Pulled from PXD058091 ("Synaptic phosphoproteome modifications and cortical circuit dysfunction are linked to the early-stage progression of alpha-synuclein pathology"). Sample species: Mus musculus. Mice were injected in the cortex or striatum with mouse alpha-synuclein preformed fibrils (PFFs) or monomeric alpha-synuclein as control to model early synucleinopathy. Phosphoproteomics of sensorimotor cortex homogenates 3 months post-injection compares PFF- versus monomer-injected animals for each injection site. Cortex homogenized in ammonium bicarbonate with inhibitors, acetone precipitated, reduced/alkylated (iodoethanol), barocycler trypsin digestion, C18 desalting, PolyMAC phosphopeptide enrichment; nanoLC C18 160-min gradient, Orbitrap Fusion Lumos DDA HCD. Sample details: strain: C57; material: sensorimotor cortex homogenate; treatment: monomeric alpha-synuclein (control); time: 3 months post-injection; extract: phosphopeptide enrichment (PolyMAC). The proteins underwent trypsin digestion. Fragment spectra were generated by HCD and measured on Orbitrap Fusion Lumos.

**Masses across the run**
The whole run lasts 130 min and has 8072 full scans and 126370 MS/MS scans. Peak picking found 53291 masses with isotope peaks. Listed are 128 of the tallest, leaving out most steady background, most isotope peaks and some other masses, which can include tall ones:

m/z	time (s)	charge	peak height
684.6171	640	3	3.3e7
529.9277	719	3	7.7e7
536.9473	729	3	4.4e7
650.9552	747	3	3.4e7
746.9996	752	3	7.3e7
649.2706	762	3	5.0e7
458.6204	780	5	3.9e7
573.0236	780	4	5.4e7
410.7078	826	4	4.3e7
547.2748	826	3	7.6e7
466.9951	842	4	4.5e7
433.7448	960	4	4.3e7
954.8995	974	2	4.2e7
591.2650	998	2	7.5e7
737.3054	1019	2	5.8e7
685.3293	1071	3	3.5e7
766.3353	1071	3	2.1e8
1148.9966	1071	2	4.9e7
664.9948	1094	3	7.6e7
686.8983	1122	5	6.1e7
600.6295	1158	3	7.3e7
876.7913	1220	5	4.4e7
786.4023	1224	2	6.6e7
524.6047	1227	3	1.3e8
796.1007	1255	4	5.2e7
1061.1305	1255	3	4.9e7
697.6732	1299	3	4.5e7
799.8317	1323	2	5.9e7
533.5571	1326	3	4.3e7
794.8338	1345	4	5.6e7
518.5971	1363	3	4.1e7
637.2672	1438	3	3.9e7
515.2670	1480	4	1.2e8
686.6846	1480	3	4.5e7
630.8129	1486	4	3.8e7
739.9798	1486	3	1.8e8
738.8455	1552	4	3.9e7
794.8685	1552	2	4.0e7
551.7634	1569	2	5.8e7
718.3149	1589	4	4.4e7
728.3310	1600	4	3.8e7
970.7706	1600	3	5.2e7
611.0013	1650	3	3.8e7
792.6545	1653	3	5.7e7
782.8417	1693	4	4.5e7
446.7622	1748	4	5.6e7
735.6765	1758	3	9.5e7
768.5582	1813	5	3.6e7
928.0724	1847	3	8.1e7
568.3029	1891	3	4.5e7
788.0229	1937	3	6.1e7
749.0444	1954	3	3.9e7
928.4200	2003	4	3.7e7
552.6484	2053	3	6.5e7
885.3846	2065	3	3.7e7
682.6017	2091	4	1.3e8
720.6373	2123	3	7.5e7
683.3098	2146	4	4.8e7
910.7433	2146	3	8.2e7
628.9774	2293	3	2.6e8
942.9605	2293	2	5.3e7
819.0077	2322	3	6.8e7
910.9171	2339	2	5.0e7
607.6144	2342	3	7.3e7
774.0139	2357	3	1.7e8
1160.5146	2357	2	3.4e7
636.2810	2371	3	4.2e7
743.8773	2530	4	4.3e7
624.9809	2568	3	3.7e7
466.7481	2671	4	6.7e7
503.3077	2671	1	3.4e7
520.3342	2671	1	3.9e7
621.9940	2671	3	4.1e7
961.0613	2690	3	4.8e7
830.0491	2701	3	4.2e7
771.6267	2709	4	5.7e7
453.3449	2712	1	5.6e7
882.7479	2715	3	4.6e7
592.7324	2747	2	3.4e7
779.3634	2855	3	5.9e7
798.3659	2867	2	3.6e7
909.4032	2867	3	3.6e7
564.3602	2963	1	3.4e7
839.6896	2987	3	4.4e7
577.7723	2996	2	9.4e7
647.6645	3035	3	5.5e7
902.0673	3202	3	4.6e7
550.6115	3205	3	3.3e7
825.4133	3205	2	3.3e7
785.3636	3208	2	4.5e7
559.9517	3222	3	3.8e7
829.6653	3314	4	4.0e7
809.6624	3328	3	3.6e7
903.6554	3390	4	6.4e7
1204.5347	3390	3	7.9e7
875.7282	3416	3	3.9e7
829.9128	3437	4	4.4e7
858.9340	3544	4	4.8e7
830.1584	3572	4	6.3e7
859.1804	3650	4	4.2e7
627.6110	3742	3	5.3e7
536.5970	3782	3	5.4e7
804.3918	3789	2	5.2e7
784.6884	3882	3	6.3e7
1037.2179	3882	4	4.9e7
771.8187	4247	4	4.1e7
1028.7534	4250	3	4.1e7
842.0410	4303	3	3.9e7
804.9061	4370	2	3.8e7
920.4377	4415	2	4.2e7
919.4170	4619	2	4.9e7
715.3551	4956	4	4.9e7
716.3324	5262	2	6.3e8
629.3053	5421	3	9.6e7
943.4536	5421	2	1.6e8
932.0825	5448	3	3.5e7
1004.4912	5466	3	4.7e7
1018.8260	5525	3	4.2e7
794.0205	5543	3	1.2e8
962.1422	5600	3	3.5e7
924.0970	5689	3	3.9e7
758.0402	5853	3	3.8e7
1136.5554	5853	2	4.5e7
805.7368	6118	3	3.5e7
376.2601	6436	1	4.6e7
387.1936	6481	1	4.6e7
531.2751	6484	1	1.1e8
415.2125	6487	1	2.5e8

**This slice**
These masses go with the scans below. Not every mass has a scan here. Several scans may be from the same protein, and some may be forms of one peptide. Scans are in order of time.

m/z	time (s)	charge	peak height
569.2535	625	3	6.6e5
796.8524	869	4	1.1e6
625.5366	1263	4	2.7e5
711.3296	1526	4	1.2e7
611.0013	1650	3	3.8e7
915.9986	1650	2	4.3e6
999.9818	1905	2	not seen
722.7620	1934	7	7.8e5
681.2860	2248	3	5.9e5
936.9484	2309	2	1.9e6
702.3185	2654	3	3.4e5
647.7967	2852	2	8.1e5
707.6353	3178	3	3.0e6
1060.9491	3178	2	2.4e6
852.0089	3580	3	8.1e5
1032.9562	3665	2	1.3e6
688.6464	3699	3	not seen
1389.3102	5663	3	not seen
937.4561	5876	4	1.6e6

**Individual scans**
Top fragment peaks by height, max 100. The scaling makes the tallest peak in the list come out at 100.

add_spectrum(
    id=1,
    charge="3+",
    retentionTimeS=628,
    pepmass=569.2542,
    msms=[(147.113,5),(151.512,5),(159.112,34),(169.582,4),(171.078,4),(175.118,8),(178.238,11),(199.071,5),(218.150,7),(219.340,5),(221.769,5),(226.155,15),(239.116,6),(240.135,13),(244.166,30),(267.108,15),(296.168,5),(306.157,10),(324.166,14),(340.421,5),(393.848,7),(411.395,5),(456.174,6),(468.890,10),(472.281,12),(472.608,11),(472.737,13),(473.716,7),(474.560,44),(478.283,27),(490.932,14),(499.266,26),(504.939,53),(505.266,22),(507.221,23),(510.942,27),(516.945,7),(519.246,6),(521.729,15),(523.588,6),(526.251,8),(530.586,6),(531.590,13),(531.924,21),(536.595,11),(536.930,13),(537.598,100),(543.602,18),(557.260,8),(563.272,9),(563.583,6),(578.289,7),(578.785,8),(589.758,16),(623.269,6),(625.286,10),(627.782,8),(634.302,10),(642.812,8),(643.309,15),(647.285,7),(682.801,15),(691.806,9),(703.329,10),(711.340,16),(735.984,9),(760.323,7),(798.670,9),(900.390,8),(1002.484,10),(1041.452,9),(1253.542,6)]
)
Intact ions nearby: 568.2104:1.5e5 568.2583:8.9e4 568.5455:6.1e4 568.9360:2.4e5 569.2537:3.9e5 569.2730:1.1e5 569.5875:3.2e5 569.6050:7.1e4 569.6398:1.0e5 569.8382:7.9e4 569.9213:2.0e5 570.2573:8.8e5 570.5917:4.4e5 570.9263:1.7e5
Annotated peaks: y1 147.113 | y2 244.166 | y10 1253.542 | y11++ 691.806 | y12++ 760.323 | y12+++ 507.221 | b3 324.166 | y2-H2O 226.155 | y10-H3PO4++ 578.289 | y11-H3PO4++ 642.812 | y12-H3PO4++ 711.340 | b3-H2O 306.157 | b12-H3PO4++ 682.801 | a2 159.112 | a3 296.168 | precursor-H3PO4+++ 536.595 | precursor-NH3+++ 563.583 | precursor-H3PO4+++ isotope 536.930
Putative IDs: {"SVHESGQNHRYS(+79.97)PK": "high, 90%"}

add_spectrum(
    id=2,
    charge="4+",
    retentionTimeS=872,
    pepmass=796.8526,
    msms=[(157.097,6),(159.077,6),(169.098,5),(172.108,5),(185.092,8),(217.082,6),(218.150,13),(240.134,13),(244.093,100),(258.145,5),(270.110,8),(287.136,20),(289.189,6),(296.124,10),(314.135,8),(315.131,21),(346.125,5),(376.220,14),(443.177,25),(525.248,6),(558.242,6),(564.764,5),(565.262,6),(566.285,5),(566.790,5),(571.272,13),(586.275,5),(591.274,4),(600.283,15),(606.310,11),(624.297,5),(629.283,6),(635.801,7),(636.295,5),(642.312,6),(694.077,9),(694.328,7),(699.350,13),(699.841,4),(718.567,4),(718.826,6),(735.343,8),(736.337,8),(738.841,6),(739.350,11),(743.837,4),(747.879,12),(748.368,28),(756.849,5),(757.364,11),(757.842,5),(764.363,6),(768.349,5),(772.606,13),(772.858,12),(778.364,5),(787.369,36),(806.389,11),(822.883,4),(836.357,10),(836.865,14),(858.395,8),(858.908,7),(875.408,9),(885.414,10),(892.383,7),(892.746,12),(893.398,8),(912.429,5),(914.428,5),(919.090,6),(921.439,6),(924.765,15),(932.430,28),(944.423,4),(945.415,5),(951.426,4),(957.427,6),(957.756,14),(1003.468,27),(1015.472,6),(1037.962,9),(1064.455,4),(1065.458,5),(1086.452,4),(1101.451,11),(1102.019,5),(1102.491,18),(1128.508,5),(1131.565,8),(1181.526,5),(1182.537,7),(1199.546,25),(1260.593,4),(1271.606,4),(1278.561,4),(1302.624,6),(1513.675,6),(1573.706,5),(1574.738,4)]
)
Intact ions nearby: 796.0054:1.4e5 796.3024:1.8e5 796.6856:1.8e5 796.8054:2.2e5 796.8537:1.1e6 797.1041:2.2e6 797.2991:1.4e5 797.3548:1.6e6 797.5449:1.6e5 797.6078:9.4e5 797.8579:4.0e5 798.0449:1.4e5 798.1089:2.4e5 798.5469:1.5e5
Annotated peaks: -
Putative IDs: unidentified

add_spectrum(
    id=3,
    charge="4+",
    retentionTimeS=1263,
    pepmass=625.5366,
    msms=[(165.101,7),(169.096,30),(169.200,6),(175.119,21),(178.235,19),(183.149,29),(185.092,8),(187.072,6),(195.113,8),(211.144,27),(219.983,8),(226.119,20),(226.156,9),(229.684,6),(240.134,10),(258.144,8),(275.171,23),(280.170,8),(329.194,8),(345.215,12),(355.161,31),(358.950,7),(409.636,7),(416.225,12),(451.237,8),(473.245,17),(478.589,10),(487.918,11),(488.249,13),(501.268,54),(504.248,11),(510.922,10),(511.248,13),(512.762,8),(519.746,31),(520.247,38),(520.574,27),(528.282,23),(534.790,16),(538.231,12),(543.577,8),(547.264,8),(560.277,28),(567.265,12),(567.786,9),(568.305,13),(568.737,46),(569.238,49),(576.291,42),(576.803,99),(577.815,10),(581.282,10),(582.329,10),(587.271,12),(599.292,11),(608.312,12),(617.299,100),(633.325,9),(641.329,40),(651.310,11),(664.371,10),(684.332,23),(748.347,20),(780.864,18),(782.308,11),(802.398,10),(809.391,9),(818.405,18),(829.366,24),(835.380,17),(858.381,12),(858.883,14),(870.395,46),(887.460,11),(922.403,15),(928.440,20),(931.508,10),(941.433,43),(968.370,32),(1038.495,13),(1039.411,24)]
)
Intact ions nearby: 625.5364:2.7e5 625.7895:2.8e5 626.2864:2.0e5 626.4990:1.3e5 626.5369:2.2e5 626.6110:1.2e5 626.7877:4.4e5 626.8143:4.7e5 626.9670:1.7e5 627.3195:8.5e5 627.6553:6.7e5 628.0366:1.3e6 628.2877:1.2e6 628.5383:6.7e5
Annotated peaks: y1 175.119 | y3 329.194 | y3++ 165.101 | y4 416.225 | y5 473.245 | y6 560.277 | y7 617.299 | y8 748.347 | y9 835.380 | y10 922.403 | b9 931.508 | b10++ 534.790 | y7-H2O 599.292 | b13-H3PO4++ 641.329
Putative IDs: {"RAPSPTAHLHSGS(+79.97)PTSSMGSGSPGR": "moderate, 75%", "RAPSPTAHLHS(+79.97)GSPTSSMGSGSPGR": "very low, 15%"}
Same sequence; the site is what is uncertain.

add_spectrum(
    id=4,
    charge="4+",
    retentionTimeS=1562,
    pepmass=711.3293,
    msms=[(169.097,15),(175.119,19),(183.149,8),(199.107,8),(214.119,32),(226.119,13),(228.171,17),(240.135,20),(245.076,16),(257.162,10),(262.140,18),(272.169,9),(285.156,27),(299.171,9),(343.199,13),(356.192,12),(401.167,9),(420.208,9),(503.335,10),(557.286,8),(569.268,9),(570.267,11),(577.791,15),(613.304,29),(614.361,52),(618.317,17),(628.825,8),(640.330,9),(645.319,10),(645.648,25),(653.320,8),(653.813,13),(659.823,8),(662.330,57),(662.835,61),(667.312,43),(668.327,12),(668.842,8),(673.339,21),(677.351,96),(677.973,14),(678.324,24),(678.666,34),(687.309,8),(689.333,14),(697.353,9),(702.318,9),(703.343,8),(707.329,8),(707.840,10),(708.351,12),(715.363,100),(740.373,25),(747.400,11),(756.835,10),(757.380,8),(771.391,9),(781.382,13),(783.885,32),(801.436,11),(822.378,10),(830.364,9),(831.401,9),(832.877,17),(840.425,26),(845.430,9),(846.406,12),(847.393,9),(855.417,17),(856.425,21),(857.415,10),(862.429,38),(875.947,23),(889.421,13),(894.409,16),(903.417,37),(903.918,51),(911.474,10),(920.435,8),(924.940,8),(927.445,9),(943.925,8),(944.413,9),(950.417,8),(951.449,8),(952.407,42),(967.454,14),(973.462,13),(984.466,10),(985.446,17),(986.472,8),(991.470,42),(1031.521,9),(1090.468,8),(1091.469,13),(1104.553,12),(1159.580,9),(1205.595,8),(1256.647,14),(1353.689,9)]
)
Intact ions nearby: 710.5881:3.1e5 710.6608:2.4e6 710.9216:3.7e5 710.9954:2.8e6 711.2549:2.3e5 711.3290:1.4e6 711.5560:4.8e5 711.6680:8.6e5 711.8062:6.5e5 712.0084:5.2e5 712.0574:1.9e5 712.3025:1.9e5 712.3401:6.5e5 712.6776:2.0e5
Annotated peaks: y1 175.119 | y5 673.339 | y6 801.436 | y8 1031.521 | y9 1159.580 | y10 1256.647 | y10++ 628.825 | y11 1353.689 | y11++ 677.351 | y14++ 832.877 | y15++ 889.421 | y16++ 924.940 | y11-NH3++ 668.842 | y13-H3PO4++ 740.373 | y14-H3PO4++ 783.885 | y15-H3PO4++ 840.425 | y16-H3PO4++ 875.947 | y17-H3PO4++ 911.474 | y17-H2O++ 951.449 | b18-H3PO4++ 857.415 | AAA internal 214.119 | AAAA internal 285.156 | AALS internal 343.199
Putative IDs: {"MPSVS(+79.97)KAAAAALSGS(+79.97)PPQTEKPTHYR": "low, 45%", "MPS(+79.97)VSKAAAAALSGS(+79.97)PPQTEKPTHYR": "low, 45%"}
Same sequence; the site is what is uncertain.

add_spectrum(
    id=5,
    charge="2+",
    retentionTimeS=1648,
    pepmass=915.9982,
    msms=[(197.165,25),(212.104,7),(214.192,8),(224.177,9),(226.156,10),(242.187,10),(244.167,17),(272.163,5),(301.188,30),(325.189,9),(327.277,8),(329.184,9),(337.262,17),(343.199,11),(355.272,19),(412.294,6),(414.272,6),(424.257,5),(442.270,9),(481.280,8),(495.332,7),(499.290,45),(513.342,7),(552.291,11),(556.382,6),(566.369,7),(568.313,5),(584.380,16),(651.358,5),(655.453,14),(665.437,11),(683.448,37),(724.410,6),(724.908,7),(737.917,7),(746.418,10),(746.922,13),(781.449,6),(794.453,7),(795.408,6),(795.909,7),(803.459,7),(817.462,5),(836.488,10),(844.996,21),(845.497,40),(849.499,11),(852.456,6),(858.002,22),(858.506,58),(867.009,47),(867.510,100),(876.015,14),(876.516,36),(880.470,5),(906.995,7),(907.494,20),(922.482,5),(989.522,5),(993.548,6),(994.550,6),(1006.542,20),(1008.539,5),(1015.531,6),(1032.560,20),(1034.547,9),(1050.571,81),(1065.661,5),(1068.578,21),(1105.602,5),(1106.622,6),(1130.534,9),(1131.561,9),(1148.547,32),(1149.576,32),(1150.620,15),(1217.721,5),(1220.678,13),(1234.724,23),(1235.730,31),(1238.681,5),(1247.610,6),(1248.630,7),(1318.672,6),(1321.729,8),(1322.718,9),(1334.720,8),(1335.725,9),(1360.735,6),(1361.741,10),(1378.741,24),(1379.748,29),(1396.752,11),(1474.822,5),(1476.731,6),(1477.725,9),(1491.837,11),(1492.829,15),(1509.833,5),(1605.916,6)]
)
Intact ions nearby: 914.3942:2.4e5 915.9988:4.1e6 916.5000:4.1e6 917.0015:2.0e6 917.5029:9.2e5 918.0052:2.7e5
Annotated peaks: y2 244.167 | y3 301.188 | y5 499.290 | y10 1148.547 | y11 1247.610 | y14 1476.731 | y15++ 795.408 | b2 242.187 | b3 355.272 | b4 412.294 | b5 513.342 | b6 584.380 | b7 683.448 | y2-H2O 226.156 | y5-H2O 481.280 | y6-H3PO4 568.313 | y10-H3PO4 1050.571 | y10-H2O 1130.534 | y12-H3PO4 1220.678 | y13-H3PO4 1321.729 | y14-H3PO4 1378.741 | y15-H3PO4 1491.837 | y15-H3PO4++ 746.418 | b2-H2O 224.177 | b3-H2O 337.262 | b5-H2O 495.332 | b6-H2O 566.369 | b7-H2O 665.437 | b12-H3PO4 1234.724 | a2 214.192 | a3 327.277 | a6 556.382 | a7 655.453 | precursor-H3PO4++ 867.009 | precursor-H2O++ 906.995 | precursor-NH3++ 907.494 | IGT internal 272.163 | VPQ internal 325.189 | GTAV internal 329.184 | IGTA internal 343.199 | y15-H3PO4++ isotope 746.922 | y15++ isotope 795.909 | b12-H3PO4 isotope 1235.730 | y14-H3PO4 isotope 1379.748 | y14 isotope 1477.725 | y15-H3PO4 isotope 1492.829
Putative IDs: {"KLIGTAVPQRTS(+79.97)PTGPK": "high, 95%", "KLIGTAVPQRT(+79.97)SPTGPK": "very low, 5%"}
Same sequence; the site is what is uncertain.

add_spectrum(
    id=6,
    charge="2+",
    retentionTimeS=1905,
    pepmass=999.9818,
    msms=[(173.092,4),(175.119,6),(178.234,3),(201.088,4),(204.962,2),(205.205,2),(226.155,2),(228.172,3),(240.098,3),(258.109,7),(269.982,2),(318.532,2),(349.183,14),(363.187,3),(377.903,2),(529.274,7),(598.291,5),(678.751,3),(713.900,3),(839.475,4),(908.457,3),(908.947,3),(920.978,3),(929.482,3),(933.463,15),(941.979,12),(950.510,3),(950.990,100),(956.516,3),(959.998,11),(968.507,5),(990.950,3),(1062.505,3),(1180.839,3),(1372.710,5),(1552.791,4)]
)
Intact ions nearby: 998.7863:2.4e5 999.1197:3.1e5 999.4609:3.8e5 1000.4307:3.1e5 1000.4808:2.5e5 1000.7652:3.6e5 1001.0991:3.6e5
Annotated peaks: y1 175.119 | y3 349.183 | y9 933.463 | y10 1062.505 | b5 529.274 | y13-H3PO4 1372.710 | b6-H3PO4 598.291 | b8-H3PO4 839.475 | b9-H3PO4 968.507 | b15-H3PO4 1552.791 | precursor-H3PO4++ 950.990
Putative IDs: {"LSRGDS(+79.97)LKEPTSIADSSR": "high, 90%"}

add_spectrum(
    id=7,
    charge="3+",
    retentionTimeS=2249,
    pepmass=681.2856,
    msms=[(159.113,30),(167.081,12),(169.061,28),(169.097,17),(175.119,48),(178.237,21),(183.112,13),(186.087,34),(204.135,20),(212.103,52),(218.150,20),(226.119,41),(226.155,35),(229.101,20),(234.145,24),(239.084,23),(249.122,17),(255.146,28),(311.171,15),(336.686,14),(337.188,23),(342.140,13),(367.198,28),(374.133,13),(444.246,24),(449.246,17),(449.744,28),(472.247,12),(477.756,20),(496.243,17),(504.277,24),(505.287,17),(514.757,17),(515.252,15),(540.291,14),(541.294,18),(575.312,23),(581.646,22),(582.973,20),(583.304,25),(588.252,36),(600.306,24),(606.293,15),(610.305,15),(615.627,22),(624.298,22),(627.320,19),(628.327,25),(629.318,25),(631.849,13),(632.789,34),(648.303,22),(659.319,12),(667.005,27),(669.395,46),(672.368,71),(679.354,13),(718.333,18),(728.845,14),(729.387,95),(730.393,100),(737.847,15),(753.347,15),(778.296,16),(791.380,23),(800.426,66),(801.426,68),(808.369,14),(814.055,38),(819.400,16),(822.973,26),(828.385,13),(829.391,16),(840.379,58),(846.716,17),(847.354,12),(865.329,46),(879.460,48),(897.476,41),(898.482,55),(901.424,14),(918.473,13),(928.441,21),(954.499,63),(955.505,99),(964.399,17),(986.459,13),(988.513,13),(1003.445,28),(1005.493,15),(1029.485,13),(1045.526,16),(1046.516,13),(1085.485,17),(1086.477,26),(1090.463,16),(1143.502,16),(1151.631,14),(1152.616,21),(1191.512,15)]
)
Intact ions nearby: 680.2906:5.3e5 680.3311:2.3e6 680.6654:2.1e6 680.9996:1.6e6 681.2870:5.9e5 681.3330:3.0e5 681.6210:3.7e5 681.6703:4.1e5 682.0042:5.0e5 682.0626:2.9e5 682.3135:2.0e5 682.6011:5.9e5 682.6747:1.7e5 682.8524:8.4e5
Annotated peaks: y2 204.135 | y3 367.198 | y4 496.243 | y5 624.298 | y6 753.347 | y7 840.379 | y8 1003.445 | y9 1090.463 | y10 1191.512 | y5-H2O 606.293 | b4-H3PO4 342.140
Putative IDs: {"GSS(+79.97)QPNLSTSYSEQEYGK": "low, 40%", "GSSQPNLS(+79.97)TSYSEQEYGK": "very low, 25%", "GS(+79.97)SQPNLSTSYSEQEYGK": "very low, 20%"}
Same sequence; the site is what is uncertain.

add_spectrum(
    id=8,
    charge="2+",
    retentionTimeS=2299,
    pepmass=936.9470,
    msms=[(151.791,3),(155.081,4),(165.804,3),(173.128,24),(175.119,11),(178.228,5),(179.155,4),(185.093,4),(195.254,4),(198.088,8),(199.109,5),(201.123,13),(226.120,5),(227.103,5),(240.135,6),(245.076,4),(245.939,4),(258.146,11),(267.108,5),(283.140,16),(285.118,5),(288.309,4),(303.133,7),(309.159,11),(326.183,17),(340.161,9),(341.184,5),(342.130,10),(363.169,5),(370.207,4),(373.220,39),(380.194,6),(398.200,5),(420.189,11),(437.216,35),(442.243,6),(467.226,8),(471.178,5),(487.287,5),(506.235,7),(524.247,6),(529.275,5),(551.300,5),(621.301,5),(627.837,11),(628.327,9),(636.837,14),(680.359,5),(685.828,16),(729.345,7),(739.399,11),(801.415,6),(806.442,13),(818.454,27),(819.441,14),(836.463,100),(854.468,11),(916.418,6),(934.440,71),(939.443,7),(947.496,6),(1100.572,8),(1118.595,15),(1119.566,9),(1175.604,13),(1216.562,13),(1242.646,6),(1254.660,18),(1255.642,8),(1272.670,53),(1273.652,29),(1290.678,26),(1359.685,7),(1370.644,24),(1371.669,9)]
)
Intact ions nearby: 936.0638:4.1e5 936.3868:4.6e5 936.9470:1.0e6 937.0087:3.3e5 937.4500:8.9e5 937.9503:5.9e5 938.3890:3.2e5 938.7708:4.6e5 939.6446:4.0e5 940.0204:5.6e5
Annotated peaks: y1 175.119 | y3 373.220 | y8 934.440 | y11 1216.562 | y13 1370.644 | y13++ 685.828 | y14++ 729.345 | b2 201.123 | b3 258.146 | b11 939.443 | y4-H3PO4 442.243 | y5-H3PO4 529.275 | y8-H3PO4 836.463 | y11-H3PO4 1118.595 | y12-H3PO4 1175.604 | y13-H3PO4 1272.670 | y13-H3PO4++ 636.837 | y14-H3PO4++ 680.359 | b3-H2O 240.135 | b5-H2O 398.200 | a2 173.128 | PG internal 155.081 | SP internal 185.093 | PT internal 199.109 | QP internal 226.120 | PGQ internal 283.140 | GSAS internal 303.133 | PGPG internal 309.159 | GPGQ internal 340.161 | PGQP internal 380.194 | PGPGQ internal 437.216
Putative IDs: {"SIGSASPGPGQPPLSS(+79.97)PTR": "high, 95%"}

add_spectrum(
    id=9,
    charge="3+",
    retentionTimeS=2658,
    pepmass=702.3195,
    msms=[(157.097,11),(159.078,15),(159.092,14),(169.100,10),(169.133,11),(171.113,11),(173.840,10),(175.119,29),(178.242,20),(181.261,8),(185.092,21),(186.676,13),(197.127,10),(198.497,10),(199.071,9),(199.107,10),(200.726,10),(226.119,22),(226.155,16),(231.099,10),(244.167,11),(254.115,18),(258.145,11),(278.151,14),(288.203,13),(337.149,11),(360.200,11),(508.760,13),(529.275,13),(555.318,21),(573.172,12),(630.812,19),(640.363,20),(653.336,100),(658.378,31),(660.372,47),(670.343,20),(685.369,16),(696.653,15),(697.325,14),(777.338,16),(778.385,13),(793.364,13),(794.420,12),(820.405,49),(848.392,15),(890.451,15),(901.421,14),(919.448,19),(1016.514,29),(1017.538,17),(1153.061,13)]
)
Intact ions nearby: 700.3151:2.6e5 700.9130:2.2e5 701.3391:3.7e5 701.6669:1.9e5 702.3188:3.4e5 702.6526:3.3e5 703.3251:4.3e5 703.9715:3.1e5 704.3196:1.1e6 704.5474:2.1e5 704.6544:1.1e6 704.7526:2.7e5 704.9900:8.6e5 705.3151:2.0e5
Annotated peaks: y1 175.119 | y2 288.203 | y6 660.372 | y7 820.405 | y8 919.448 | y9 1016.514 | y9++ 508.760 | precursor-NH3+++ 696.653
Putative IDs: {"GQDGS(+79.97)PTPAPTPVC(+57.02)PSTSLR": "low, 40%", "GQDGSPT(+79.97)PAPTPVC(+57.02)PSTSLR": "very low, 30%", "GQDGSPTPAPT(+79.97)PVC(+57.02)PSTSLR": "very low, 15%"}
Same sequence; the site is what is uncertain.

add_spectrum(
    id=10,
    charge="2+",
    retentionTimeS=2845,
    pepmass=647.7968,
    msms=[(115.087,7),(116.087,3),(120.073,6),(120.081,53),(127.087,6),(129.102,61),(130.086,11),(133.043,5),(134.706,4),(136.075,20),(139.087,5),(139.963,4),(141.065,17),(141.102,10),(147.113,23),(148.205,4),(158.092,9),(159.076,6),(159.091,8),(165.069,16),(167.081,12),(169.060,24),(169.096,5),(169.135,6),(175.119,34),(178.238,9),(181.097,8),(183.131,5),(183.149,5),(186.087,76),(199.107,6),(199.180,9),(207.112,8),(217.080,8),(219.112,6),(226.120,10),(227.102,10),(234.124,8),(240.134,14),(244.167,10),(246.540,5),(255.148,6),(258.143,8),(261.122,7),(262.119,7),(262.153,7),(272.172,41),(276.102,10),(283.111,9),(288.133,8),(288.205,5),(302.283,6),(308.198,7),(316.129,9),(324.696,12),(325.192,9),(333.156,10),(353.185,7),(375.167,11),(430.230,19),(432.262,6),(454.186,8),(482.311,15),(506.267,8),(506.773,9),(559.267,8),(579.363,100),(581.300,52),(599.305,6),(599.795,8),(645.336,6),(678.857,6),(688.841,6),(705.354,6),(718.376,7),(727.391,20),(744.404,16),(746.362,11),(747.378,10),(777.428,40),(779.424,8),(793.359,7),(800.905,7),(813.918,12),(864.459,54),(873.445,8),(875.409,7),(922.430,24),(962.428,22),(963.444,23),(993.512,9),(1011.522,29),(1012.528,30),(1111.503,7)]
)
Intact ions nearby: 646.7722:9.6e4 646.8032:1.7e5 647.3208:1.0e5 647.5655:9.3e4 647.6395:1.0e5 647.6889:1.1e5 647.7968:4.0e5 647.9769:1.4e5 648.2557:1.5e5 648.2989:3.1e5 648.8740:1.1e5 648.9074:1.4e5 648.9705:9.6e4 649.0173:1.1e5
Annotated peaks: y1 175.119 | y2 272.172 | y4 482.311 | y5 579.363 | y6 746.362 | y7 875.409 | y8 962.428 | b2 186.087 | b3 333.156 | y2-NH3 255.148 | y6-H3PO4++ 324.696 | y7-H3PO4 777.428 | y8-H3PO4 864.459 | y9-H3PO4 1011.522 | y9-H3PO4++ 506.267 | b2-NH3 169.060 | b3-NH3 316.129 | a2 158.092 | SE internal 217.080 | NF-CO internal 234.124 | NF internal 262.119 | PPL internal 308.198 | immonium F 120.081 | y9-H3PO4++ isotope 506.773 | y9-H3PO4 isotope 1012.528
Putative IDs: {"ANFSES(+79.97)PPLPR": "very high, 99%"}

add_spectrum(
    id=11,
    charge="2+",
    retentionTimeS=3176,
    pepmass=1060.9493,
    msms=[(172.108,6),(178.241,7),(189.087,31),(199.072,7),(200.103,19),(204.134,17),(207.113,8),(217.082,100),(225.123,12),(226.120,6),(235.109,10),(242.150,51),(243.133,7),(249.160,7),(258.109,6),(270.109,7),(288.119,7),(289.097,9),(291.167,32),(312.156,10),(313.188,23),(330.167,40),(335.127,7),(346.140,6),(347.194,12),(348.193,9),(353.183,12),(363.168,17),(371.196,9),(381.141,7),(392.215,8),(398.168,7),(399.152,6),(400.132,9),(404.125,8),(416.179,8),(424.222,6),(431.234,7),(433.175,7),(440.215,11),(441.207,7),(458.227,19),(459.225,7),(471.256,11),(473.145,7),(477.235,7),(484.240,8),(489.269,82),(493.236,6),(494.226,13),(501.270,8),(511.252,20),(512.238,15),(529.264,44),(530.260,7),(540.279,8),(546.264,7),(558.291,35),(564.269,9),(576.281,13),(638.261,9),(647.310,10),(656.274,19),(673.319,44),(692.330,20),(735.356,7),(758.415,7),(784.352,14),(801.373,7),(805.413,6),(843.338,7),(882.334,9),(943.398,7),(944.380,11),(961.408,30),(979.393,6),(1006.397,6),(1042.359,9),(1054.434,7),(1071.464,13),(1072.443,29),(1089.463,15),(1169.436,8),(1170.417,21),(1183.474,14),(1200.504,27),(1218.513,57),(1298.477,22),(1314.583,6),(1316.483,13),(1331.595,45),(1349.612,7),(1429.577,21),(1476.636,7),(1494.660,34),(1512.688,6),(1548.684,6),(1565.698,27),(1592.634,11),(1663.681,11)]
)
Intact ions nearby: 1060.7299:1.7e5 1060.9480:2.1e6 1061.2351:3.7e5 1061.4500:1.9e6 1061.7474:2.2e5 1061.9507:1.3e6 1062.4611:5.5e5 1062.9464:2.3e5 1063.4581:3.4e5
Annotated peaks: y2 204.134 | y3 291.167 | y4 392.215 | y5 489.269 | y6 656.274 | y11 1316.483 | y12 1429.577 | y13 1592.634 | y14 1663.681 | b2 217.082 | b3 330.167 | b4 458.227 | b5 529.264 | b6 692.330 | b7 805.413 | y5-H2O 471.256 | y6-H3PO4 558.291 | y6-H2O 638.261 | y7-H3PO4 673.319 | y8-H3PO4 801.373 | y8-NH3 882.334 | y9-H3PO4 961.408 | y9-NH3 1042.359 | y10-H3PO4 1089.463 | y10-H2O 1169.436 | y10-NH3 1170.417 | y11-H3PO4 1218.513 | y11-H2O 1298.477 | y12-H3PO4 1331.595 | y13-H3PO4 1494.660 | y14-H3PO4 1565.698 | b2-H2O 199.072 | b3-H2O 312.156 | b4-H2O 440.215 | b5-H2O 511.252 | b5-NH3 512.238 | a2 189.087 | a5 501.270 | QA-CO internal 172.108 | QA internal 200.103 | AY-CO internal 207.113 | EL-H2O internal 225.123 | AY internal 235.109 | LQ internal 242.150 | EL internal 243.133 | EQ internal 258.109 | QC(+57.02) internal 289.097 | LQA internal 313.188 | AYI internal 348.193 | ELQ-H2O internal 353.183 | QAY internal 363.168 | ELQ internal 371.196 | C(+57.02)QD internal 404.125 | AYIE internal 477.235
Putative IDs: {"SELQAYIEQC(+57.02)QDS(+79.97)PTSGK": "very high, 99%"}

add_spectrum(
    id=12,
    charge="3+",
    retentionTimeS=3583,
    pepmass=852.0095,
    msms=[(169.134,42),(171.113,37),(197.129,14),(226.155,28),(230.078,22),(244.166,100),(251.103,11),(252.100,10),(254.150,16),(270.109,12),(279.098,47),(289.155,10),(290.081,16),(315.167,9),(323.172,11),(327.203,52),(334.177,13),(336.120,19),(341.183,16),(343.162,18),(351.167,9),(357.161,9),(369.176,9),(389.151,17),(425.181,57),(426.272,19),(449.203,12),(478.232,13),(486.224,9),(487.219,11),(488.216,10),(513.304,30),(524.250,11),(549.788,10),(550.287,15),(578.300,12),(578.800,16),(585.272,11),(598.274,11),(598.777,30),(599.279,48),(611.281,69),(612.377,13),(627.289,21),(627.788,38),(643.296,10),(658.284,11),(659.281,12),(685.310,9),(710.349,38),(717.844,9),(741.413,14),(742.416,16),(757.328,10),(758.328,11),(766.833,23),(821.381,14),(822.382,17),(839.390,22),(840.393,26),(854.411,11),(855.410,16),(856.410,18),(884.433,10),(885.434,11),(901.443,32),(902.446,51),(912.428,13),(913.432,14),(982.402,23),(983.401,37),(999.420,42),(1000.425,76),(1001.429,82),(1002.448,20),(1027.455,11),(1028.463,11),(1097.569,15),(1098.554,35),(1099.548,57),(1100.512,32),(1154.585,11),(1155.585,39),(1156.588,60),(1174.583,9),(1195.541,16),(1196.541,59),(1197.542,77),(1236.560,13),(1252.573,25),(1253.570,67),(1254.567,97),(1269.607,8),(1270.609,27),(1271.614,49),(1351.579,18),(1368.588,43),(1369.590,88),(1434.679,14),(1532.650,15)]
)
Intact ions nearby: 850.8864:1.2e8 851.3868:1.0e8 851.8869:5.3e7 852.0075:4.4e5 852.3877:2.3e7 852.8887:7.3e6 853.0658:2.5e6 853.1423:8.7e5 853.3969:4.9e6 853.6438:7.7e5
Annotated peaks: b2 290.081 | b12 1254.567 | b12++ 627.788 | b13 1369.590 | b13++ 685.310 | b14 1532.650 | b14++ 766.833 | b12-H2O 1236.560 | b13-H2O 1351.579 | b14-NH3++ 758.328
Putative IDs: {"C(+57.02)EASNIVGKAHSDYM(+15.99)LYVY(+79.97)GT(+79.97)": "very low, 35%", "C(+57.02)EASNIVGKAHSDYM(+15.99)LY(+79.97)VYGT(+79.97)": "very low, 15%"}
Same sequence; the site is what is uncertain.

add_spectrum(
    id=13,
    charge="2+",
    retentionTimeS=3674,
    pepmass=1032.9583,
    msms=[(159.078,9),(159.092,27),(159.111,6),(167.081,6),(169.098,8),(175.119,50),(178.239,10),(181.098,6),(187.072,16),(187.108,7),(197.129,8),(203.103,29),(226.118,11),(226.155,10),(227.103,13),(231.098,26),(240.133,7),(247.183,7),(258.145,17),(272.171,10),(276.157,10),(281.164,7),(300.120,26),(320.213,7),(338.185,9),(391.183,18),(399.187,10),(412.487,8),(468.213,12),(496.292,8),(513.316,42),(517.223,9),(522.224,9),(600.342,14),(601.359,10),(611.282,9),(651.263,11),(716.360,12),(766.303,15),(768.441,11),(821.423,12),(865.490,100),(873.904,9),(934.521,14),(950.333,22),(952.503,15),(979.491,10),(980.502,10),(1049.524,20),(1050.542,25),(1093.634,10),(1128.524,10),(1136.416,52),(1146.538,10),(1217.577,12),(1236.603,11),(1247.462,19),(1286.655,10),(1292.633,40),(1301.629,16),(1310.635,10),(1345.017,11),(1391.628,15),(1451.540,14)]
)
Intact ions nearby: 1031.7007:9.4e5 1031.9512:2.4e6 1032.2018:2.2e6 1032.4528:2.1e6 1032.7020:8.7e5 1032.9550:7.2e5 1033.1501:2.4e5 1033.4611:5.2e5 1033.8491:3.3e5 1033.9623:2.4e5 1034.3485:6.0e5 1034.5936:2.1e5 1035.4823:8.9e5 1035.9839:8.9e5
Annotated peaks: y1 175.119 | y4 513.316 | y5 600.342 | y7 768.441 | y8 865.490 | y4-NH3 496.292 | y9-H3PO4 934.521 | y10-H3PO4 1049.524 | y12-H3PO4 1292.633 | immonium W 159.092
Putative IDs: {"NSAGGTSVGWDS(+79.97)PPASPLQR with an M+1 precursor": "low, 60%"}

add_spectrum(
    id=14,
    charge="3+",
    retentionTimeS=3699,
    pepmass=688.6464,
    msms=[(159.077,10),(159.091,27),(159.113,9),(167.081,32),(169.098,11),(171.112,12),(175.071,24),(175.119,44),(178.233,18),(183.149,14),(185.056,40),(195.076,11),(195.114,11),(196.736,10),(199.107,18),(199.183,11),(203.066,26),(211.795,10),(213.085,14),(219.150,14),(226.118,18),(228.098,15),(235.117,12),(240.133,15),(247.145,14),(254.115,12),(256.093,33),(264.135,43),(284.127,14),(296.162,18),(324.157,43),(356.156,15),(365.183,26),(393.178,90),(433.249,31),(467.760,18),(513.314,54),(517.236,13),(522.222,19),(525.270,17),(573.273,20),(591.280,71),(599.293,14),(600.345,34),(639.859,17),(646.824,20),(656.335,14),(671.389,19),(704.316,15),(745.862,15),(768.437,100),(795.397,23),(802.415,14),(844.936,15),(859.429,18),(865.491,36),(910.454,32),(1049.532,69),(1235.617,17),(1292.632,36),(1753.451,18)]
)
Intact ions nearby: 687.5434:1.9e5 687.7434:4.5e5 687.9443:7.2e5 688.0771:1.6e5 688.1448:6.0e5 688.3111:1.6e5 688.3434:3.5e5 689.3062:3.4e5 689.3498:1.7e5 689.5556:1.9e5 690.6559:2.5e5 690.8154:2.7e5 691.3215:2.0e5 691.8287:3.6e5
Annotated peaks: y1 175.119 | y4 513.314 | y5 600.345 | y6 671.389 | y7 768.437 | y8 865.491 | y8++ 433.249 | y9-H3PO4++ 467.760 | y10-H3PO4 1049.532 | y10-H3PO4++ 525.270 | y11-H3PO4 1235.617 | y12-H3PO4 1292.632 | y12-H3PO4++ 646.824 | b2-NH3 185.056 | b3-NH3 256.093 | immonium W 159.091
Putative IDs: {"NSAGGTSVGWDS(+79.97)PPASPLQR": "very high, 99%"}

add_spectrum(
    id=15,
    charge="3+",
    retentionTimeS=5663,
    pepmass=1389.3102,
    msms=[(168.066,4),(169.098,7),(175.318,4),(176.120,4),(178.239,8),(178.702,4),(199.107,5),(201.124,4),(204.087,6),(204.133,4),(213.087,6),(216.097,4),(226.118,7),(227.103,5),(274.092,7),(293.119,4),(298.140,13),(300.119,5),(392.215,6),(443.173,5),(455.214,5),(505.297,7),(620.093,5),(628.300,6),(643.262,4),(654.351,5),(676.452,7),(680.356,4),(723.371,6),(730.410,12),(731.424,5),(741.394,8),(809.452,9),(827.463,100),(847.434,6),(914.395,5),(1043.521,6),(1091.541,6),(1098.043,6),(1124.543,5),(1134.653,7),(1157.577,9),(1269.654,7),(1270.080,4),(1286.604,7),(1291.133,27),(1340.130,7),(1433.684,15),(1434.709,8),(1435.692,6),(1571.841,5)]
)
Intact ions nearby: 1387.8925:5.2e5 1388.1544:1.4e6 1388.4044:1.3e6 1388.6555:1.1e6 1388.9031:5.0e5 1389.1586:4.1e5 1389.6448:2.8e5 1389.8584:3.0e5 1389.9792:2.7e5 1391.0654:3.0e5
Annotated peaks: -
Putative IDs: unknown

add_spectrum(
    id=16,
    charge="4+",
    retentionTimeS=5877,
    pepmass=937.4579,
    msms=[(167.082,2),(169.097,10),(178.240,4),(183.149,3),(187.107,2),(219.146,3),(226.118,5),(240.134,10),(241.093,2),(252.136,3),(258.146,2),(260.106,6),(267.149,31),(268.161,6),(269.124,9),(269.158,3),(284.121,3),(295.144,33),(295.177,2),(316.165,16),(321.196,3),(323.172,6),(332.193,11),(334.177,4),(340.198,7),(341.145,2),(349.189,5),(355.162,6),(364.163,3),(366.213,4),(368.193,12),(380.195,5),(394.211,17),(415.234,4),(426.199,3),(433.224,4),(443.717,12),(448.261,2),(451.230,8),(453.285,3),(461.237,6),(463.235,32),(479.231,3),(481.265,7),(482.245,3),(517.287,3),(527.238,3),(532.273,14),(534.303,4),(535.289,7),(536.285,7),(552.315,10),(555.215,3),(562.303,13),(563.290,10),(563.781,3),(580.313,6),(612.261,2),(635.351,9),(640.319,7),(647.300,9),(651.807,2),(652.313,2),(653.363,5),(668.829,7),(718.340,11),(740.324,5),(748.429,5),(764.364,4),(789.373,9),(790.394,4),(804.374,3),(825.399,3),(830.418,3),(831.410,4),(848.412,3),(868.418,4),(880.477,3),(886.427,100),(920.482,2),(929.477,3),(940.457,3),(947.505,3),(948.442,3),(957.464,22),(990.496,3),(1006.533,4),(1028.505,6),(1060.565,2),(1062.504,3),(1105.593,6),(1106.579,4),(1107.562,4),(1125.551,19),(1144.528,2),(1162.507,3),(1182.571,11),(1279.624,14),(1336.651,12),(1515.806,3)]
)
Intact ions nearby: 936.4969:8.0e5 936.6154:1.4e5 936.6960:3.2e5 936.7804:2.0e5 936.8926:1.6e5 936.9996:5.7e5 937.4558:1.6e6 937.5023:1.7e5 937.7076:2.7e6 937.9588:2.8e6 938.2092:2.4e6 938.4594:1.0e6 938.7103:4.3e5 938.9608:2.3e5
Annotated peaks: y3 332.193 | y4 461.237 | y5 532.273 | y6 647.300 | y7 718.340 | y8 789.373 | y9 886.427 | y9++ 443.717 | y10 957.464 | y10++ 479.231 | y11 1028.505 | y12 1125.551 | y13 1182.571 | y14 1279.624 | y14++ 640.319 | y15 1336.651 | y15++ 668.829 | y18++ 825.399 | b2 295.144 | b3 394.211 | b5 580.313 | b9 947.505 | y2-NH3 258.146 | y9-H2O 868.418 | b4-H2O 463.235 | b5-H2O 562.303 | b8-H2O 830.418 | b8-NH3 831.410 | b9-H2O 929.477 | a2 267.149 | a3 366.213 | a5 552.315 | PA internal 169.097 | VS internal 187.107 | GPA internal 226.118 | PAA internal 240.134 | PGP internal 252.136 | PGN internal 269.124 | FVS-H2O internal 316.165 | PGPA internal 323.172 | FVS internal 334.177 | EGPG internal 341.145 | PAAD internal 355.162 | VPGN internal 368.193 | PAADA internal 426.199
Putative IDs: {"FFVSVPGNVLATLNGSVLDS(+79.97)PSEGPGPAAPAADAEGQK": "low, 55%", "FFVSVPGNVLATLNGS(+79.97)VLDSPSEGPGPAAPAADAEGQK": "very low, 25%", "FFVSVPGNVLAT(+79.97)LNGSVLDSPSEGPGPAAPAADAEGQK": "very low, 15%"}
Same sequence; the site is what is uncertain.

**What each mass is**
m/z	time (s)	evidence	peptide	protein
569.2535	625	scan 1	SVHESGQNHRYS(+79.97)PK	Ppp1r9a
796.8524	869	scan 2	unassigned	-
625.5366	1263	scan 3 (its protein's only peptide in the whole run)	RAPSPTAHLHSGS(+79.97)PTSSMGSGSPGR (site uncertain)	Rimbp2 (rests on one peptide)
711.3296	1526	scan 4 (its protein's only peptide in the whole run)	MPSVS(+79.97)KAAAAALSGS(+79.97)PPQTEKPTHYR (site uncertain)	Unkl (rests on one peptide)
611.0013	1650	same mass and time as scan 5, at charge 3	KLIGTAVPQRTS(+79.97)PTGPK (site uncertain)	Mapre3
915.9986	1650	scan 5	KLIGTAVPQRTS(+79.97)PTGPK (site uncertain)	Mapre3
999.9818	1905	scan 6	LSRGDS(+79.97)LKEPTSIADSSR	Zdhhc5
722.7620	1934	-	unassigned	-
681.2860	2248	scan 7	GSS(+79.97)QPNLSTSYSEQEYGK (site uncertain)	Epn2
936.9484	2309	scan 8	SIGSASPGPGQPPLSS(+79.97)PTR	Zdhhc5
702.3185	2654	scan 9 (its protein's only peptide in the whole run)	GQDGS(+79.97)PTPAPTPVC(+57.02)PSTSLR (site uncertain)	Cul9 (rests on one peptide)
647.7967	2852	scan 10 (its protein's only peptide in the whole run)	ANFSES(+79.97)PPLPR	Prr36 (rests on one peptide)
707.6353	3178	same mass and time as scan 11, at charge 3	SELQAYIEQC(+57.02)QDS(+79.97)PTSGK	Mcoln1
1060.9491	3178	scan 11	SELQAYIEQC(+57.02)QDS(+79.97)PTSGK	Mcoln1
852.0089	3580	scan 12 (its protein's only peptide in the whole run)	C(+57.02)EASNIVGKAHSDYM(+15.99)LYVY(+79.97)GT(+79.97) (only a guess)	Cadm1, if the peptide is right (rests on one peptide)
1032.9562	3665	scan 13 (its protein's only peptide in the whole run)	NSAGGTSVGWDS(+79.97)PPASPLQR with an M+1 precursor (uncertain)	Snta1, if the peptide is right (rests on one peptide)
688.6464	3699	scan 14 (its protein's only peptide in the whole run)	NSAGGTSVGWDS(+79.97)PPASPLQR	Snta1 (rests on one peptide)
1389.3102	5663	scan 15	unassigned	-
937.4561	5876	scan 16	FFVSVPGNVLATLNGSVLDS(+79.97)PSEGPGPAAPAADAEGQK (site uncertain)	Mapk8ip3

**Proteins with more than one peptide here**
- Scans 6 and 8: 2 peptides of Palmitoyltransferase ZDHHC5 (Zdhhc5, Q8VDZ4). These scans cover residues 375-392 and 679-697 of its 715 residues.